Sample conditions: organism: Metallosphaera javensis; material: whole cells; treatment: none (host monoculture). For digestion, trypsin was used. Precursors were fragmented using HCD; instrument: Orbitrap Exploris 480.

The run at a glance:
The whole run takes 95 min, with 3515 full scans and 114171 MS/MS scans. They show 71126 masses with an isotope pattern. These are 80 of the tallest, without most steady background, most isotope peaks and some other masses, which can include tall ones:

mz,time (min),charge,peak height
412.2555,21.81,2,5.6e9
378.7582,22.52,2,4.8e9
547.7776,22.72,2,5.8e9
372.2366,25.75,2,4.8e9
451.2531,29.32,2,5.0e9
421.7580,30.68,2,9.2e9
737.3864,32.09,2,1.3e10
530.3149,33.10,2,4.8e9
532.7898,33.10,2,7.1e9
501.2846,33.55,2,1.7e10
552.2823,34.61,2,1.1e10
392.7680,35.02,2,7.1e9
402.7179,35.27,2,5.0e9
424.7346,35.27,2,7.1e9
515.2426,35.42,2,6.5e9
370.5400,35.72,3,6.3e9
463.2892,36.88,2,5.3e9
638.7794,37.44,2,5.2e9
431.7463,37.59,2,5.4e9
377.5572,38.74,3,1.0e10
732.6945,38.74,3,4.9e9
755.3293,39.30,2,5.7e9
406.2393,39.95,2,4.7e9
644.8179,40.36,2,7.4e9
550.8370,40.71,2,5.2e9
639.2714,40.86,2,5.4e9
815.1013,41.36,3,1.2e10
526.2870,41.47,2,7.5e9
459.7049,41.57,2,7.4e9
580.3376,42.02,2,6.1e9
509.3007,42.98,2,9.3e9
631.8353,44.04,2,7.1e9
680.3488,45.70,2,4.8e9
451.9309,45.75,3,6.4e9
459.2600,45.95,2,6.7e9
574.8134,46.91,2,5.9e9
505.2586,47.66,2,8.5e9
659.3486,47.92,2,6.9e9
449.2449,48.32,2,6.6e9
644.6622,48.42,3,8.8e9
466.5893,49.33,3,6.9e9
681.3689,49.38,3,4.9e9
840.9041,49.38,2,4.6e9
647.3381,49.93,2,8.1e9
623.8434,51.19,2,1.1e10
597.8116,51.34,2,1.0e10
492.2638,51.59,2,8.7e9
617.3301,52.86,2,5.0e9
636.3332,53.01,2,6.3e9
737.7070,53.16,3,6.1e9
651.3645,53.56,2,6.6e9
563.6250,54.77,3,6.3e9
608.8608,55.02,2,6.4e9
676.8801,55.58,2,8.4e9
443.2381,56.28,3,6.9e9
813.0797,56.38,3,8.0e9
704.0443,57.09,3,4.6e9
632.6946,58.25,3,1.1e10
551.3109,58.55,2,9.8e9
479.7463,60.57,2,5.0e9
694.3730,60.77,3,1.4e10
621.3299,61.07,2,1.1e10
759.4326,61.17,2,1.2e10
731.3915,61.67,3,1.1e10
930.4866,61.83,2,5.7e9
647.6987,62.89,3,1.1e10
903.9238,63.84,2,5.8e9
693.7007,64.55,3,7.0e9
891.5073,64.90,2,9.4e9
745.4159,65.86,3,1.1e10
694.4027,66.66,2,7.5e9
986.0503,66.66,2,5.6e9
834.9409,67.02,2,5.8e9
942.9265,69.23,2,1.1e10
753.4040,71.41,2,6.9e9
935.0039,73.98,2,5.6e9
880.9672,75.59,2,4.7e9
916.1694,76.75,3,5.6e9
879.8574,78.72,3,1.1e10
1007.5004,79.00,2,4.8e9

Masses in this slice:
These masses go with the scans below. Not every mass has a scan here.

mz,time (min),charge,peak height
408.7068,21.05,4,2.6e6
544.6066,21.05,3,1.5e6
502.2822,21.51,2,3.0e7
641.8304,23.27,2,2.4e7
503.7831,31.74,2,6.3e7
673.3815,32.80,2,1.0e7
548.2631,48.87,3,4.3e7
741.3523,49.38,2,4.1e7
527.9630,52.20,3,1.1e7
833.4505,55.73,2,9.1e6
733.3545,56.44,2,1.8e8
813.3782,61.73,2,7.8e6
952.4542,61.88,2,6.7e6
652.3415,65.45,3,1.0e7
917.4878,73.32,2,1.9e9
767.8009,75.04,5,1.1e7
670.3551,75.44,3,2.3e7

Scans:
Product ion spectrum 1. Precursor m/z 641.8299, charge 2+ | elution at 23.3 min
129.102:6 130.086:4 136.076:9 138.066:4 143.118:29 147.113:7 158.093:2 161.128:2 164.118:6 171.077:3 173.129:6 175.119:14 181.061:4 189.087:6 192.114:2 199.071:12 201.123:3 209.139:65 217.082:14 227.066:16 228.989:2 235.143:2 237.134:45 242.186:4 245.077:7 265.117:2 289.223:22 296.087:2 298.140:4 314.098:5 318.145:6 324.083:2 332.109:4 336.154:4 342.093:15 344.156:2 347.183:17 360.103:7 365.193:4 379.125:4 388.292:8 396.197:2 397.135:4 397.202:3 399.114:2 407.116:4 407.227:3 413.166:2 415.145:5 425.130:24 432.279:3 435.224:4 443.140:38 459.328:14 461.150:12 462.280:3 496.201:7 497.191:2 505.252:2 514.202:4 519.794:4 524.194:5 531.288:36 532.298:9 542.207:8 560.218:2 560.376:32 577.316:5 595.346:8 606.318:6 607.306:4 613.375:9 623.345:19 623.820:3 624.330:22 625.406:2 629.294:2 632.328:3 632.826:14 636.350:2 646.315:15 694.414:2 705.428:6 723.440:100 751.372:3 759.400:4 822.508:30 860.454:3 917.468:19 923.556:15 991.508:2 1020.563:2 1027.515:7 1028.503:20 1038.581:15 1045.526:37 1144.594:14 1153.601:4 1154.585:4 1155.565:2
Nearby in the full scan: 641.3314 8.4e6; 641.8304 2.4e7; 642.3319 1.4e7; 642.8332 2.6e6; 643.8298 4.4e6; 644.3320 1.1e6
Rank 1: none found

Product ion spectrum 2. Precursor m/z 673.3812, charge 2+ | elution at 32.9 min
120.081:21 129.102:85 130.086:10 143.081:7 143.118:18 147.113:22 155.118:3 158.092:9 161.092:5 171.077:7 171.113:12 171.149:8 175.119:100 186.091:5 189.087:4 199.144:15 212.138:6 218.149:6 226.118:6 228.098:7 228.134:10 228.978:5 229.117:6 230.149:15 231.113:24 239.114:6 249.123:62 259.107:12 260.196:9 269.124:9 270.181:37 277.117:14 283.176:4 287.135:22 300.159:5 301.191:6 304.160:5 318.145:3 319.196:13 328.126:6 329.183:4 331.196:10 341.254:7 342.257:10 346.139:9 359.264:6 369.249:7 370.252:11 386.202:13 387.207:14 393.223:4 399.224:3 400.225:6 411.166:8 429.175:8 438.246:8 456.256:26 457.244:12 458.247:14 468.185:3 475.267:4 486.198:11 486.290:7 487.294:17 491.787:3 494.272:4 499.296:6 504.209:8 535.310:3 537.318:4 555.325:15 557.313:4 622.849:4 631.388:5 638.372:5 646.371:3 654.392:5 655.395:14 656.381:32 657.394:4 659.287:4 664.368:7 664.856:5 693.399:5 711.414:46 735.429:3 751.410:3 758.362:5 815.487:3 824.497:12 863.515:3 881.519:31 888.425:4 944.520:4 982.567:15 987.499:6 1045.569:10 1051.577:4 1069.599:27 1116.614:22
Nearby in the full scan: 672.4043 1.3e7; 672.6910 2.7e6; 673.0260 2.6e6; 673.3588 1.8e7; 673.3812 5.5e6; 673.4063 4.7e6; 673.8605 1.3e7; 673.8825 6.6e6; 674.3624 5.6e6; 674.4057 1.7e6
Rank 1: TKATEEDLVVLK (0.90)
Peak annotations:
mz,ion
129.102,y1-H2O+
130.086,y1-NH3+
147.113,y1+
212.138,b2-H2O+
230.149,b2+
260.196,y2+
283.176,b3-H2O+
301.191,b3+
341.254,y3-H2O+
359.264,y3+
622.849,y11++
664.368,p-H2O++
664.856,p-NH3++
815.487,y7+
888.425,b8+
944.520,y8+
987.499,b9+
1045.569,y9+
1116.614,y10+
Apparently also in the isolation window: EFSTGLGVVHTAK [z=2] - y2+ 218.149, b2+ 277.117, y3+ 319.196, y4+ 456.256, y5+ 555.325, y6+ 654.392, y7+ 711.414, y8+ 824.497, y9+ 881.519, y10+ 982.567, y11+ 1069.599

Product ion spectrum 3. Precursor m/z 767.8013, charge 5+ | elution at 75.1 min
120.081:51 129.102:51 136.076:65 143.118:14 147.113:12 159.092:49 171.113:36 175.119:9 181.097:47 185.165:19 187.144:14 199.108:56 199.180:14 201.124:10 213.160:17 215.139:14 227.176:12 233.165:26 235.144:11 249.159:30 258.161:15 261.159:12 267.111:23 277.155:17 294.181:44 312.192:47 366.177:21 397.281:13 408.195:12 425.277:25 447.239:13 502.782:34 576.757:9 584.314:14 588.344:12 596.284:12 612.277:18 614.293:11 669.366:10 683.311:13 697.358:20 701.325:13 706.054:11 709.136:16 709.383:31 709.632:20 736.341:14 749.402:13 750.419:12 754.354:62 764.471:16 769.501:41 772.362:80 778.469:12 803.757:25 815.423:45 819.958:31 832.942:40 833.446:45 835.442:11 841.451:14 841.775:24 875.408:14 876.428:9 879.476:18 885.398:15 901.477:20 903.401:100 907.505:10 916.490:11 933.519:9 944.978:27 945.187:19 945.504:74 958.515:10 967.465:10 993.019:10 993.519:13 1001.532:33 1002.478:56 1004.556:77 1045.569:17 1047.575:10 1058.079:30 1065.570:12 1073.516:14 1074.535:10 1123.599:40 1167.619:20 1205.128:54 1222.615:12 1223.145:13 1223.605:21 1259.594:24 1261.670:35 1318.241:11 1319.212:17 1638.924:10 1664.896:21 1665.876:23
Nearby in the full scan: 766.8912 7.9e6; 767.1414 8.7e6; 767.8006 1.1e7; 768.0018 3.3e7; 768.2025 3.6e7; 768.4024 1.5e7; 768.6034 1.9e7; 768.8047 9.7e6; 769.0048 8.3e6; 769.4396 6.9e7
Rank 1: EHVTFSAMVPTILYMILSHPNASKYPEVFK(me)GWK (0.75); else EHVTFSAMVPTILYMILSHPNASKYPE(me)VFKGWK (0.05)
These differ only in where the modification sits.
Peak annotations (top candidate):
mz,ion
120.081,Imm-F
129.102,y1-H2O+
136.076,Imm-Y
147.113,y1+
159.092,Imm-W
171.113,PT-CO internal
181.097,PT-H2O internal
187.144,TI-CO internal
199.108,PT internal
199.180,IL-CO internal
201.124,VT internal
215.139,TI internal
227.176,IL internal
249.159,LY-CO internal
267.111,b2+
277.155,LY internal
294.181,PTI-H2O internal
312.192,PTI internal
366.177,b3+
408.195,LYM internal
425.277,PTIL internal
502.782,y8++
584.314,y9++
588.344,PTILY internal
596.284,b5-H2O+
614.293,b5+
683.311,b6-H2O+
701.325,b6+
749.402,y19+++
754.354,b7-H2O+
772.362,b7+
778.469,y6+
803.757,y20+++
832.942,y14++
833.446,y14++ iso1
841.451,y21+++
875.408,a8+
885.398,b8-H2O+
901.477,y15++
903.401,b8+
907.505,y7+
944.978,y16++
945.187,y24+++
993.019,y17-NH3++
993.519,y17-NH3++ iso1
1001.532,y17++
1002.478,b9+
1004.556,y8+
1045.569,y27+++
1058.079,y18++
1123.599,y19++
1167.619,y9+
1205.128,y20++
1261.670,y21++
1664.896,y14+

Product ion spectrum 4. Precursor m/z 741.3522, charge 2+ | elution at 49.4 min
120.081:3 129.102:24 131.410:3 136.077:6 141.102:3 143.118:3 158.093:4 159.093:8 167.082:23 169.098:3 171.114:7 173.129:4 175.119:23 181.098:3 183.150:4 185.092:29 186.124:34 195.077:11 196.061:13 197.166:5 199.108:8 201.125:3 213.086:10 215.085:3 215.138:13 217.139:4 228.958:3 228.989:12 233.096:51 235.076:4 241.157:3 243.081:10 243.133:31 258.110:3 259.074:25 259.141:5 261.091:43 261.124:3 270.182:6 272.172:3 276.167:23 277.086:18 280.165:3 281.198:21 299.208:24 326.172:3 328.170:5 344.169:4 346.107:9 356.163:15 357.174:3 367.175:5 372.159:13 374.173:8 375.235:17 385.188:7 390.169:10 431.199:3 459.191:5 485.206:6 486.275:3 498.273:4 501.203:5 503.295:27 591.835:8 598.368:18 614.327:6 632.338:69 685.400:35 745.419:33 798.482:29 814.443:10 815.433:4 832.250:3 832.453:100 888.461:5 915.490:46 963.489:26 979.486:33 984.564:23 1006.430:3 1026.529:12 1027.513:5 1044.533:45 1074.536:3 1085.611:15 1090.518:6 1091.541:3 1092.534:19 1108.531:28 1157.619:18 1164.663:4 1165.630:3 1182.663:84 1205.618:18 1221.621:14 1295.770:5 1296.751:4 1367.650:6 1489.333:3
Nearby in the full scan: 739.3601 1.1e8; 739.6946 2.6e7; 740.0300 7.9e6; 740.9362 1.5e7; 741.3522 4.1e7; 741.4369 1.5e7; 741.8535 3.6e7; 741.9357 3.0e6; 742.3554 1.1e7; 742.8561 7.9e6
Rank 1: unassigned

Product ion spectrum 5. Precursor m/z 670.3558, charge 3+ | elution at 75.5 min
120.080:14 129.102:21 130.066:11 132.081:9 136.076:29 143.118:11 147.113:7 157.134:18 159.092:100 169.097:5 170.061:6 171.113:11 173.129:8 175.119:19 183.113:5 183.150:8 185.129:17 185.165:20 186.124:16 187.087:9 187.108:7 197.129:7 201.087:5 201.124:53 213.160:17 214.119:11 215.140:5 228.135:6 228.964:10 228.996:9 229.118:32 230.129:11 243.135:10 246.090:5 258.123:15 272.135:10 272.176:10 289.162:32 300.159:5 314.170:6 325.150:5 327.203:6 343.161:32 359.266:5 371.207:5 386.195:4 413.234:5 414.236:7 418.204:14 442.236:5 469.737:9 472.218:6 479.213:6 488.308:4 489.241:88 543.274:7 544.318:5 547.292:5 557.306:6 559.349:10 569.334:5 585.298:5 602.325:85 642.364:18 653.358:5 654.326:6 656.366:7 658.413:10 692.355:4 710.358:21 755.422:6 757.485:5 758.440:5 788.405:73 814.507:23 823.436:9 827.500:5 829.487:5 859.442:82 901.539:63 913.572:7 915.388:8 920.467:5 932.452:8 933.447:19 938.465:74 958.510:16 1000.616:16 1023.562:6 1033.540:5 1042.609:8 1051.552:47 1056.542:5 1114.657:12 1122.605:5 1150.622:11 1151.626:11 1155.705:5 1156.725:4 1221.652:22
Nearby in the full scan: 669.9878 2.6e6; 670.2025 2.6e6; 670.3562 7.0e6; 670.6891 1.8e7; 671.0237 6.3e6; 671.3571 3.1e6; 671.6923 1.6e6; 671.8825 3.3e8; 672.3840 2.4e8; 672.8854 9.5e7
Rank 1: KLSMSYIDLVAWLAENR (0.99)
Peak annotations:
mz,ion
136.076,Imm-Y
143.118,VA-CO internal
157.134,LA-CO internal
159.092,Imm-W
171.113,VA internal
173.129,LS-CO internal
175.119,y1+
183.113,LS-H2O internal
185.129,LA internal
185.165,LV-CO internal
201.087,AE internal
201.124,LS internal
213.160,LV internal
229.118,ID internal
230.129,AW-CO internal
258.123,AW internal
272.135,y2-NH3+
289.162,y2+
314.170,LAE internal
371.207,AWL internal
386.195,y6-NH3++
418.204,y3+
469.737,b8++
472.218,y4-NH3+
479.213,SYID internal
489.241,y4+
547.292,b5+
585.298,y5-NH3+
602.325,y5+
710.358,b6+
788.405,y6+
823.436,b7+
859.442,y7+
938.465,b8+
958.510,y8+
1033.540,b9-H2O+
1051.552,b9+
1150.622,b10+
1151.626,b10+ iso1
1221.652,b11+

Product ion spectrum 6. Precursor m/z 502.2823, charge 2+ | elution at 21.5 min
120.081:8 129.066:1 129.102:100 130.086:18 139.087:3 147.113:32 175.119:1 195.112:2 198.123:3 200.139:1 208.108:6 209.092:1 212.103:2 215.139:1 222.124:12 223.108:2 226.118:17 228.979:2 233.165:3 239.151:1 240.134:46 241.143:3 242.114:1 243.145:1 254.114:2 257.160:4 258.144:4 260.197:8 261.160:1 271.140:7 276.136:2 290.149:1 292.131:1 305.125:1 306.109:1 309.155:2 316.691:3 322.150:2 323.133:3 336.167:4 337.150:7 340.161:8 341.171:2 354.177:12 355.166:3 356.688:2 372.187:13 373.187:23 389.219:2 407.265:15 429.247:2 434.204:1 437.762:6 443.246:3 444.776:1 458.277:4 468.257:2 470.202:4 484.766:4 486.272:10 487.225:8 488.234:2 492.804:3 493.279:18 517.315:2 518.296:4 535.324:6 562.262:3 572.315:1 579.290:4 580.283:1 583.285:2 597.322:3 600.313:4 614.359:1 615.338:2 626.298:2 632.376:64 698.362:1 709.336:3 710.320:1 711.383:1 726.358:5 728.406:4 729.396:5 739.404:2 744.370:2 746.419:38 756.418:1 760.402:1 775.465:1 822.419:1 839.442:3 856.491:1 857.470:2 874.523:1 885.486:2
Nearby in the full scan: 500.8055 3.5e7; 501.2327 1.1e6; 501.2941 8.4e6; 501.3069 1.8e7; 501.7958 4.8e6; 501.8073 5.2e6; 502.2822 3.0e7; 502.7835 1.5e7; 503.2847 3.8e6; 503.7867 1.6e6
Rank 1: EKNPQFIK (0.50); else EKNPQFLK (0.50)
These differ only by I and L, which have the same mass.
Peak annotations (top candidate):
mz,ion
120.081,Imm-F
129.102,y1-H2O+
130.086,y1-NH3+
147.113,y1+
212.103,NP internal
226.118,b4-H2O++
233.165,FI-CO internal
240.134,b2-H2O+
243.145,KN internal
258.144,b2+
260.197,y2+
261.160,FI internal
276.136,QF internal
290.149,b5-H2O++
316.691,y5++
340.161,NPQ internal
354.177,b3-H2O+
372.187,b3+
373.187,PQF internal
389.219,QFI internal
407.265,y3+
429.247,y7-NH3++
437.762,y7++
468.257,KNPQ internal
486.272,PQFI internal
493.279,p-H2O++
517.315,y4-H2O+
518.296,y4-NH3+
535.324,y4+
579.290,b5-H2O+
632.376,y5+
726.358,b6-H2O+
729.396,y6-NH3+
744.370,b6+
746.419,y6+
839.442,b7-H2O+

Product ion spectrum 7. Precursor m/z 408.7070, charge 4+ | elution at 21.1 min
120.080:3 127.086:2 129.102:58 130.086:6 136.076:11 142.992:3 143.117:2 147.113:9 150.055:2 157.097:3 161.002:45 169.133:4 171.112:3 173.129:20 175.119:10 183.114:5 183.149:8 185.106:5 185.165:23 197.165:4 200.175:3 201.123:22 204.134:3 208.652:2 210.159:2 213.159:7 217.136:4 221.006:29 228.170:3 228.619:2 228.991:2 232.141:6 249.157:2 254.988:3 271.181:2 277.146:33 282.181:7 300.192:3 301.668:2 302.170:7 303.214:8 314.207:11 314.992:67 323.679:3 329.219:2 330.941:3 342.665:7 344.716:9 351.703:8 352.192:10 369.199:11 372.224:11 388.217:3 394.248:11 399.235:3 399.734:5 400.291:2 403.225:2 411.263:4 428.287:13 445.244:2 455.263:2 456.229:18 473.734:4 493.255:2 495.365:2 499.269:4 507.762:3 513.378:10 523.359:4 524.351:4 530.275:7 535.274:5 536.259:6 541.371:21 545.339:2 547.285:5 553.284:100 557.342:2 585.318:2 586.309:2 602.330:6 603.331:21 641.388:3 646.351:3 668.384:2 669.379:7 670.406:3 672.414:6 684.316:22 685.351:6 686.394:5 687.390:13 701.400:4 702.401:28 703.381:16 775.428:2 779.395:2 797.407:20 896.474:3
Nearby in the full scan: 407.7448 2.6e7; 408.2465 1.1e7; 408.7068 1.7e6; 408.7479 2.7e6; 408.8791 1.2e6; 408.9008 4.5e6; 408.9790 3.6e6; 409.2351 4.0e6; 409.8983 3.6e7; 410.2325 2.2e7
Rank 1: M(ox)HTDKDLTEELKR (0.90)
Peak annotations:
mz,ion
175.119,y1+
208.652,y3++
303.214,y2+
388.217,y6++
545.339,y4+
775.428,y6+
Apparently also in the isolation window: KVTVIMPSHGR [z=3] - b2+ 228.170, y2+ 232.141, b3+ 329.219, y3+ 369.199, b4+ 428.287, y4+ 456.229, b5+ 541.371, y5+ 553.284, b6+ 672.414, y7+ 797.407, y8+ 896.474

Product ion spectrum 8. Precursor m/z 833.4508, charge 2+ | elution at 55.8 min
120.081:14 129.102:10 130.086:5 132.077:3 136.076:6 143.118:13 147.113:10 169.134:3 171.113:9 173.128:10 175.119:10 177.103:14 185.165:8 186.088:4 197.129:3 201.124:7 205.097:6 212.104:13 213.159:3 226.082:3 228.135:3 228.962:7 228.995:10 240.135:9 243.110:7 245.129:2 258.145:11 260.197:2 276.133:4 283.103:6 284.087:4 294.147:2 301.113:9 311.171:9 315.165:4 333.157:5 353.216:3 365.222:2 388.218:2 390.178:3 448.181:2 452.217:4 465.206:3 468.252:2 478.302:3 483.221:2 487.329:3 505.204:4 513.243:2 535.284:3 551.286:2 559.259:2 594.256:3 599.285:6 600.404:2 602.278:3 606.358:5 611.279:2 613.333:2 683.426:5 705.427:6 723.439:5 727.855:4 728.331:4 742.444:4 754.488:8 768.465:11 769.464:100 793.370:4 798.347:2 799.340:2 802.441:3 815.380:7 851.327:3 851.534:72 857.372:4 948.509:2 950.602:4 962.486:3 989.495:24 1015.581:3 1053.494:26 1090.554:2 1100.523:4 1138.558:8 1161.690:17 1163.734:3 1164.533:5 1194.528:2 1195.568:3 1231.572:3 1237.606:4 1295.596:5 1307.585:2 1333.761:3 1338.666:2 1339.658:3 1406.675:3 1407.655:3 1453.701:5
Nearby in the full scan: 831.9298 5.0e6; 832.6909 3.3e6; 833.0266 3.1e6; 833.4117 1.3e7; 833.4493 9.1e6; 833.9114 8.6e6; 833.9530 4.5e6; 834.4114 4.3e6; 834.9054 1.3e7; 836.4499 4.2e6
Rank 1: GFQGDPNVPPGLLQVK (0.99)
Peak annotations:
mz,ion
120.081,Imm-F
129.102,y1-H2O+
130.086,y1-NH3+
147.113,y1+
177.103,a2+
205.097,b2+
301.113,QGD internal
311.171,PNV internal
333.157,b3+
365.222,PPGL internal
390.178,b4+
448.181,FQGD internal
478.302,PPGLL internal
487.329,y4+
505.204,b5+
600.404,y5+
606.358,PPGLLQ internal
754.488,y7+
798.347,b8-NH3+
815.380,b8+
851.534,y8+
950.602,y9+
1161.690,y11+
1333.761,y13+

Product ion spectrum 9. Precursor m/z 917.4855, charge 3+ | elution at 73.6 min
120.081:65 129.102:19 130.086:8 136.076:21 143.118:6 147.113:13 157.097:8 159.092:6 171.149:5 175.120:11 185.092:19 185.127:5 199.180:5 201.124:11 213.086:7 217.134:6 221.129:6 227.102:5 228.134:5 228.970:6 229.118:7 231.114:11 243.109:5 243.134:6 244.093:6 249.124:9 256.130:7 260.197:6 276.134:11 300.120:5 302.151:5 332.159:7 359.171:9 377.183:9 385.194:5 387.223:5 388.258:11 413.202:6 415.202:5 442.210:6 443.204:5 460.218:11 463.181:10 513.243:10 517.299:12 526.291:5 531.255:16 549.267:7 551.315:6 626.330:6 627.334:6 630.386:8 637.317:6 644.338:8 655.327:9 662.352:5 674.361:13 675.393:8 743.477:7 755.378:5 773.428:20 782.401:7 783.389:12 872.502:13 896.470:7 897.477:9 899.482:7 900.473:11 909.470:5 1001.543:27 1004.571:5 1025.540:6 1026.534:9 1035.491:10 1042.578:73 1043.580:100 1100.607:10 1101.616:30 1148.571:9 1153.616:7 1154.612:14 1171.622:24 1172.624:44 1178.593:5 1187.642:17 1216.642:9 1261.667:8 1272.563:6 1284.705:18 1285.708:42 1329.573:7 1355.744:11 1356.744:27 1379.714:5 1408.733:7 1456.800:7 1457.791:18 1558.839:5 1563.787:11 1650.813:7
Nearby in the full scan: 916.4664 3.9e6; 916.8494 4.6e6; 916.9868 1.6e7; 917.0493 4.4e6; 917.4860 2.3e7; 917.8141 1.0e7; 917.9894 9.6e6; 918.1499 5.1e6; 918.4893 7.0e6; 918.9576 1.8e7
Rank 1: RVVGFDVVEVSPSYDPSEITSVLGAK (0.90)
Peak annotations:
mz,ion
120.081,b2-NH3++
129.102,y1-H2O+
130.086,y1-NH3+
136.076,Imm-Y
147.113,y1+
201.124,y2-NH3+
300.120,DPS internal
387.223,b7++
388.258,y4+
413.202,EVSP internal
463.181,PSYD internal
551.315,y11++
674.361,b6+
675.393,y7+
773.428,b7+
782.401,y15++
872.502,b8+
1001.543,b9+
1004.571,y10+
1100.607,b10+
1101.616,y11+
1187.642,b11+
1216.642,y12+
1284.705,b12+
1379.714,y13+
1563.787,y15+
1650.813,y16+

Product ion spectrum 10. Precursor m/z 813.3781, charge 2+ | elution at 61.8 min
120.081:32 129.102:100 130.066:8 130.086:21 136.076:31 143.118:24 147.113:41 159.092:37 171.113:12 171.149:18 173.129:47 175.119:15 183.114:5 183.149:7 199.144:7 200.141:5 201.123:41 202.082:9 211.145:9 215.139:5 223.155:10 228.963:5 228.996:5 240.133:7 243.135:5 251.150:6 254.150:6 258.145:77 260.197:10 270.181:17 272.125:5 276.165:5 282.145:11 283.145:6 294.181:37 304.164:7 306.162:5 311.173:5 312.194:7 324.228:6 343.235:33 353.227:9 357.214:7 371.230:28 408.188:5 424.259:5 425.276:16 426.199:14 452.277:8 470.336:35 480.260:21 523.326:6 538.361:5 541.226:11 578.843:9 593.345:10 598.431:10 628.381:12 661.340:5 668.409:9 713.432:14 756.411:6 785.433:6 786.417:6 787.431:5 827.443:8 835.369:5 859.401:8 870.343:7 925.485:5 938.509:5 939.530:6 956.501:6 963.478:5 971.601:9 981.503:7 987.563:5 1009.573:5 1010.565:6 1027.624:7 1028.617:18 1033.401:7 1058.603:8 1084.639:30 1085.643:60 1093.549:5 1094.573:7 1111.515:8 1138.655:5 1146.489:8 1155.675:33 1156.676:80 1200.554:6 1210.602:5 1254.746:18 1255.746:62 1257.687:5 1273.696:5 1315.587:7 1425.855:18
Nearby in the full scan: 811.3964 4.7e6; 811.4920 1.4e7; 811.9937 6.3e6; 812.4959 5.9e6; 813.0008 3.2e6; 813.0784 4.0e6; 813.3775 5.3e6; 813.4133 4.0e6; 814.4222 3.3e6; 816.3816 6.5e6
Rank 1: (pyro)-QAKDDEEAYLWFK (0.99)
Peak annotations:
mz,ion
120.081,Imm-F
129.102,y1-H2O+
130.086,y1-NH3+
136.076,Imm-Y
147.113,y1+
159.092,Imm-W
294.181,y2+
311.173,b3+
408.188,b4-H2O+
426.199,b4+
480.260,y3+
541.226,b5+
593.345,y4+
756.411,y5+
827.443,y6+
870.343,b8+
956.501,y7+
1033.401,b9+
1146.489,b10+
1200.554,y9+
1315.587,y10+

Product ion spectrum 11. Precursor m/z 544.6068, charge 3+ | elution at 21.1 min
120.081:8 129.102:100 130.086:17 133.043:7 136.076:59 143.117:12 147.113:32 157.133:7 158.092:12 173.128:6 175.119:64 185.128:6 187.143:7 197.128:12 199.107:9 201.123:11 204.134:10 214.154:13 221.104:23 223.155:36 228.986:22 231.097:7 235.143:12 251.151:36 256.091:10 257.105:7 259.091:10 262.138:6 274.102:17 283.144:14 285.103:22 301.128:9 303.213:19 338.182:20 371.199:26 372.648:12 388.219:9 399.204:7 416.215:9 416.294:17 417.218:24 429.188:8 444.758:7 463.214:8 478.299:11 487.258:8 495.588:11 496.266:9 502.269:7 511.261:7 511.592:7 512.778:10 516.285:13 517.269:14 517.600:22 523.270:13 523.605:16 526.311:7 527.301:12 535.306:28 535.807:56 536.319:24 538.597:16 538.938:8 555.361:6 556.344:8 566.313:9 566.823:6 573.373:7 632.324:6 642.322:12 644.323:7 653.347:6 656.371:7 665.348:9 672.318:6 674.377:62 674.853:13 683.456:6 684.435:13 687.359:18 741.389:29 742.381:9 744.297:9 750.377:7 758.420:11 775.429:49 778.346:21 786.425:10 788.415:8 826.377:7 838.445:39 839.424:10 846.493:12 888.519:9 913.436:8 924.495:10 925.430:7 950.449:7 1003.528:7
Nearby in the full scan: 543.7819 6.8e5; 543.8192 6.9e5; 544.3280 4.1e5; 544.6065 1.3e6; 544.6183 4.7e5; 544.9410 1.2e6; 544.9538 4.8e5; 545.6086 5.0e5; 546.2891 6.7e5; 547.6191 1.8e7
The same neutral mass as scan 7, in a different charge state and at about the same time. The peaks in common include scan 7's y1+, y2+, y6+ and y6++.
Rank 1: M(ox)HTDKDLTEELKR (0.99)
Peak annotations:
mz,ion
158.092,y1-NH3+
175.119,y1+
257.105,a2+
285.103,b2+
303.213,y2+
372.648,b6++
388.219,y6++
416.294,y3+
429.188,b7++
444.758,y7++
495.588,y12+++
502.269,y8++
523.270,p-CH4SO+++
523.605,p-CH4SO+++ iso1
538.597,p-H2O+++
538.938,p-NH3+++
566.313,y9++
656.371,y5-H2O+
665.348,y11-H2O++
674.377,y5+
744.297,b6+
775.429,y6+
888.519,y7+
1003.528,y8+

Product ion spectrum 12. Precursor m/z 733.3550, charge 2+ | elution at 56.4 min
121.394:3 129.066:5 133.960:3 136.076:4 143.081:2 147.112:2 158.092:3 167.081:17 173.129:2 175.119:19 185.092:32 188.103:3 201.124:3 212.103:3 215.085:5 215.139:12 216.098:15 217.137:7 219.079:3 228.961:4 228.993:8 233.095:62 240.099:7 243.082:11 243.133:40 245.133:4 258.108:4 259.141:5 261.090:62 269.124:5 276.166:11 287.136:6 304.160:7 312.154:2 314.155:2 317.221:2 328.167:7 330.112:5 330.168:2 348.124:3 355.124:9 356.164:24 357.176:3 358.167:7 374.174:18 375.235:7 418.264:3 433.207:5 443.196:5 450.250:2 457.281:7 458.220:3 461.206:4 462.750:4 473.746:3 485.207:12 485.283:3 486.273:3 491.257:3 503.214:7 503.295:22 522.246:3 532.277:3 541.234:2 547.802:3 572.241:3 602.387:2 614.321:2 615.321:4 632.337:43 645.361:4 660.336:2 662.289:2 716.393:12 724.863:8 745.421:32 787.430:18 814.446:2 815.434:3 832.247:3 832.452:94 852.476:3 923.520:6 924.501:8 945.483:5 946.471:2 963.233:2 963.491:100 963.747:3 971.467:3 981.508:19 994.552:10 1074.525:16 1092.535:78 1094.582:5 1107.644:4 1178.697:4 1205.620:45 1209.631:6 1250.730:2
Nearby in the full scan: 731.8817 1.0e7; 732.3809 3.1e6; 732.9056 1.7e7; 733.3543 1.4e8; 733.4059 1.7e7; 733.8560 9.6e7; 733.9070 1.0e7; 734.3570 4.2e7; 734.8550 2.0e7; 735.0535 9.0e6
Rank 1: none found

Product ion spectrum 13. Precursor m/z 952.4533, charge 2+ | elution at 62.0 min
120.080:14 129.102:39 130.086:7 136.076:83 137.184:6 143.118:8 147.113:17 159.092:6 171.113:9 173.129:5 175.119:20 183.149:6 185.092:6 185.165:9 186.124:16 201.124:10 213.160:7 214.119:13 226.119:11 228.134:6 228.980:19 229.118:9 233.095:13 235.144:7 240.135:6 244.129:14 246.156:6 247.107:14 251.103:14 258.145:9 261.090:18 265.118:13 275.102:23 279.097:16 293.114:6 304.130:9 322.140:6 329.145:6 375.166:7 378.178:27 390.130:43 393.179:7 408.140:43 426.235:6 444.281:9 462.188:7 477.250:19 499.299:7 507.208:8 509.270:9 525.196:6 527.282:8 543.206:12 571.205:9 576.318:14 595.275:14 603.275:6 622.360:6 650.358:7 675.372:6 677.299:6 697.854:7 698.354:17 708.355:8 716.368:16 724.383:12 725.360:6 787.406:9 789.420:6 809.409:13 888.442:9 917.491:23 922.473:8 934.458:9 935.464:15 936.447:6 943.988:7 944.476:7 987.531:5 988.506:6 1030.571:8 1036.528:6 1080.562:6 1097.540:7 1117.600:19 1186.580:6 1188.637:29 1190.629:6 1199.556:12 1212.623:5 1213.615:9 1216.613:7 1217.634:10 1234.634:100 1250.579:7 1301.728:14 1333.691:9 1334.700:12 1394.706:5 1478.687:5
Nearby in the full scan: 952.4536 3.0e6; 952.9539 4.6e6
Rank 1: EYDYVPTNLTITESMK (0.99)
Peak annotations:
mz,ion
129.102,y1-H2O+
130.086,y1-NH3+
136.076,Imm-Y
147.113,y1+
265.118,a2+
275.102,b2-H2O+
293.114,b2+
390.130,b3-H2O+
408.140,b3+
426.235,PTNL internal
527.282,PTNLT internal
543.206,a4+
571.205,b4+
595.275,y5+
708.355,y6+
809.409,y7+
922.473,y8+
1036.528,y9+
1216.613,y11-H2O+
1234.634,y11+
1333.691,y12+
1334.700,y12+ iso1
Apparently also in the isolation window: NVDVDIDM(ox)ETQWSPLK [z=2] - b2+ 214.119, b3+ 329.145, y4+ 444.281, y8+ 988.506, y10+ 1250.579, y12+ 1478.687

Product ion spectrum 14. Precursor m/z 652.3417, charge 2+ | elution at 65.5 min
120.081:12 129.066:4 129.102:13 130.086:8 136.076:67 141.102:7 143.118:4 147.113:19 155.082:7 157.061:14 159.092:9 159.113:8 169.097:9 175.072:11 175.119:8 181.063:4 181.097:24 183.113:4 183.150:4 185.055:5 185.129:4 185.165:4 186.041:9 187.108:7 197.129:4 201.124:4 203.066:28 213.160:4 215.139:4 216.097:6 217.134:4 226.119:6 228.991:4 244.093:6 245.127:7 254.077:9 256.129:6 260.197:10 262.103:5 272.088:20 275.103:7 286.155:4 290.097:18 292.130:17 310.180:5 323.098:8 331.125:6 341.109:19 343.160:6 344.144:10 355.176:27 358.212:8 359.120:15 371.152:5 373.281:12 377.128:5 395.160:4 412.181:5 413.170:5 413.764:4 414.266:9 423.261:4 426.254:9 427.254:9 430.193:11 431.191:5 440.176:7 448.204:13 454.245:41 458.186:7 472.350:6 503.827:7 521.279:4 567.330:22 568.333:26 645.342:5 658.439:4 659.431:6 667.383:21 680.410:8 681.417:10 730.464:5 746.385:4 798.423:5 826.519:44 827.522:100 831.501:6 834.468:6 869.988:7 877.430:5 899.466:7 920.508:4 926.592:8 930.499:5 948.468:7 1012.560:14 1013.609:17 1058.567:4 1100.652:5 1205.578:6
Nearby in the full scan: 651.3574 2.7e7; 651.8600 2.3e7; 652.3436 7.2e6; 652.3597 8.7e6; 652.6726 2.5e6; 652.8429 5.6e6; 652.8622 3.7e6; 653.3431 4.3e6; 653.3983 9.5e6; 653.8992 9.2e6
Rank 1: unidentified

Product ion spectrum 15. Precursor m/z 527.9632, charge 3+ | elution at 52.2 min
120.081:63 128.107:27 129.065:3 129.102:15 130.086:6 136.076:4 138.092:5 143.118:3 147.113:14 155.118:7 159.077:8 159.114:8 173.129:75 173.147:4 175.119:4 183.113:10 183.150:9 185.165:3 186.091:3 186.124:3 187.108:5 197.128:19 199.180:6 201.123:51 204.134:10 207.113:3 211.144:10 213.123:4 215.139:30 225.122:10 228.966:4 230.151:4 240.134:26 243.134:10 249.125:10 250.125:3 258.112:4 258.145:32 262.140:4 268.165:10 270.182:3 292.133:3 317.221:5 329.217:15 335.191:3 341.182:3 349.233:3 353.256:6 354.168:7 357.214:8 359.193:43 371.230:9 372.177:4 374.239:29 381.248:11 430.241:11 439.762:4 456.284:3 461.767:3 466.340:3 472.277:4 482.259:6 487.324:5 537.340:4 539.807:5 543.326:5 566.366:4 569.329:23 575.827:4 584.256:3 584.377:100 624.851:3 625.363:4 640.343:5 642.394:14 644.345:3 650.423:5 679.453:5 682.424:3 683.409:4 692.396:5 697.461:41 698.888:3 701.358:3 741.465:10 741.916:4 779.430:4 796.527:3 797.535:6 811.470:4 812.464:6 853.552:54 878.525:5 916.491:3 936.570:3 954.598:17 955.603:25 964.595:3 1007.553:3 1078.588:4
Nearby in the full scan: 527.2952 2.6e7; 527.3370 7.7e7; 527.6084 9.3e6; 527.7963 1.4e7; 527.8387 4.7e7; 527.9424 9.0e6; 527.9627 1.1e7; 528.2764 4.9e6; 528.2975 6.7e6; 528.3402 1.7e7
Rank 1: VSFGIAEHVVIPGTR (0.90)
Peak annotations:
mz,ion
120.081,Imm-F
159.114,a2+
175.119,y1+
187.108,b2+
207.113,y4-NH3++
371.230,y7++
430.241,y4+
439.762,y8++
539.807,y10++
543.326,y5+
624.851,y12++
625.363,b12++
642.394,y6+
741.465,y7+
741.916,y14++
878.525,y8+
1007.553,y9+
1078.588,y10+

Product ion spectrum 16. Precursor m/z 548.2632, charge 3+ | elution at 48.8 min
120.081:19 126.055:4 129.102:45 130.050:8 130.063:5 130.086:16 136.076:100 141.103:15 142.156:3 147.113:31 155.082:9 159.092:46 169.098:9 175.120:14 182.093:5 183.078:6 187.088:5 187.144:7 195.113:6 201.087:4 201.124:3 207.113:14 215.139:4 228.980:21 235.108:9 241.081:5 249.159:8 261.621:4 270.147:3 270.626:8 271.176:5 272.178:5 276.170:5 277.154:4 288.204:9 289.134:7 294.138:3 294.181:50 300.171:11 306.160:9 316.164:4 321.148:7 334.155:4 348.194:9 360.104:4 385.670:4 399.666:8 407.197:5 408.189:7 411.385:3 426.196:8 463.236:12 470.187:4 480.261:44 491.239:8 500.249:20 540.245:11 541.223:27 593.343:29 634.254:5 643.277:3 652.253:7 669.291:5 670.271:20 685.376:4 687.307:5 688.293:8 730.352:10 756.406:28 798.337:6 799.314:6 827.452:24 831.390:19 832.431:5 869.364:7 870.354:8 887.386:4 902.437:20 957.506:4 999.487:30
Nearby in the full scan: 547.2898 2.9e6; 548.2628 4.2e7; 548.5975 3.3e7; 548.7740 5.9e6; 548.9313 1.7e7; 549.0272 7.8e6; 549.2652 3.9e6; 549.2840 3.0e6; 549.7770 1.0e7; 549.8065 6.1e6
Against scan 10, this peptide measures about 17.03 Da heavier. Shared peaks include scan 10's y1+, y2+, y3+, y4+, y5+ and y6+. Shifted by that mass: that scan's b8+ to 887.386.
Rank 1: QAKDDEEAYLWFK (0.99)
Peak annotations:
mz,ion
120.081,Imm-F
129.102,y1-H2O+
130.086,y1-NH3+
136.076,Imm-Y
147.113,y1+
159.092,Imm-W
182.093,b2-H2O+
183.078,b2-NH3+
201.087,EA internal
207.113,AY-CO internal
235.108,AY internal
270.626,b5-H2O++
272.178,LW-CO internal
276.170,y2-H2O+
277.154,y2-NH3+
294.181,y2+
300.171,LW internal
306.160,WF-CO internal
334.155,WF internal
348.194,AYL internal
360.104,DDE internal
399.666,b7-H2O++
426.196,b4-NH3+
463.236,y3-NH3+
480.261,y3+
540.245,b5-H2O+
541.223,b5-NH3+
593.343,y4+
669.291,b6-H2O+
670.271,b6-NH3+
687.307,b6+
756.406,y5+
798.337,b7-H2O+
799.314,b7-NH3+
827.452,y6+
869.364,b8-H2O+
870.354,b8-NH3+
887.386,b8+

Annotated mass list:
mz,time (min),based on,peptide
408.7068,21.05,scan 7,M(ox)HTDKDLTEELKR
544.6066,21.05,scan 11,M(ox)HTDKDLTEELKR
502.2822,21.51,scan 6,EKNPQFIK (I or L uncertain)
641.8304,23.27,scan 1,unknown
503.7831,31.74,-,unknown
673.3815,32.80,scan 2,TKATEEDLVVLK
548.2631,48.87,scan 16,QAKDDEEAYLWFK
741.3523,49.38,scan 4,unknown
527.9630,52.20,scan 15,VSFGIAEHVVIPGTR
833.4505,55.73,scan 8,GFQGDPNVPPGLLQVK
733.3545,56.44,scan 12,unknown
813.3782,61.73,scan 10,(pyro)-QAKDDEEAYLWFK
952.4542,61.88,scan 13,EYDYVPTNLTITESMK
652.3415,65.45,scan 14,unknown
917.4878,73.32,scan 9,RVVGFDVVEVSPSYDPSEITSVLGAK
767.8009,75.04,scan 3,EHVTFSAMVPTILYMILSHPNASKYPEVFK(me)GWK (site uncertain)
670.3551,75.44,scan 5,KLSMSYIDLVAWLAENR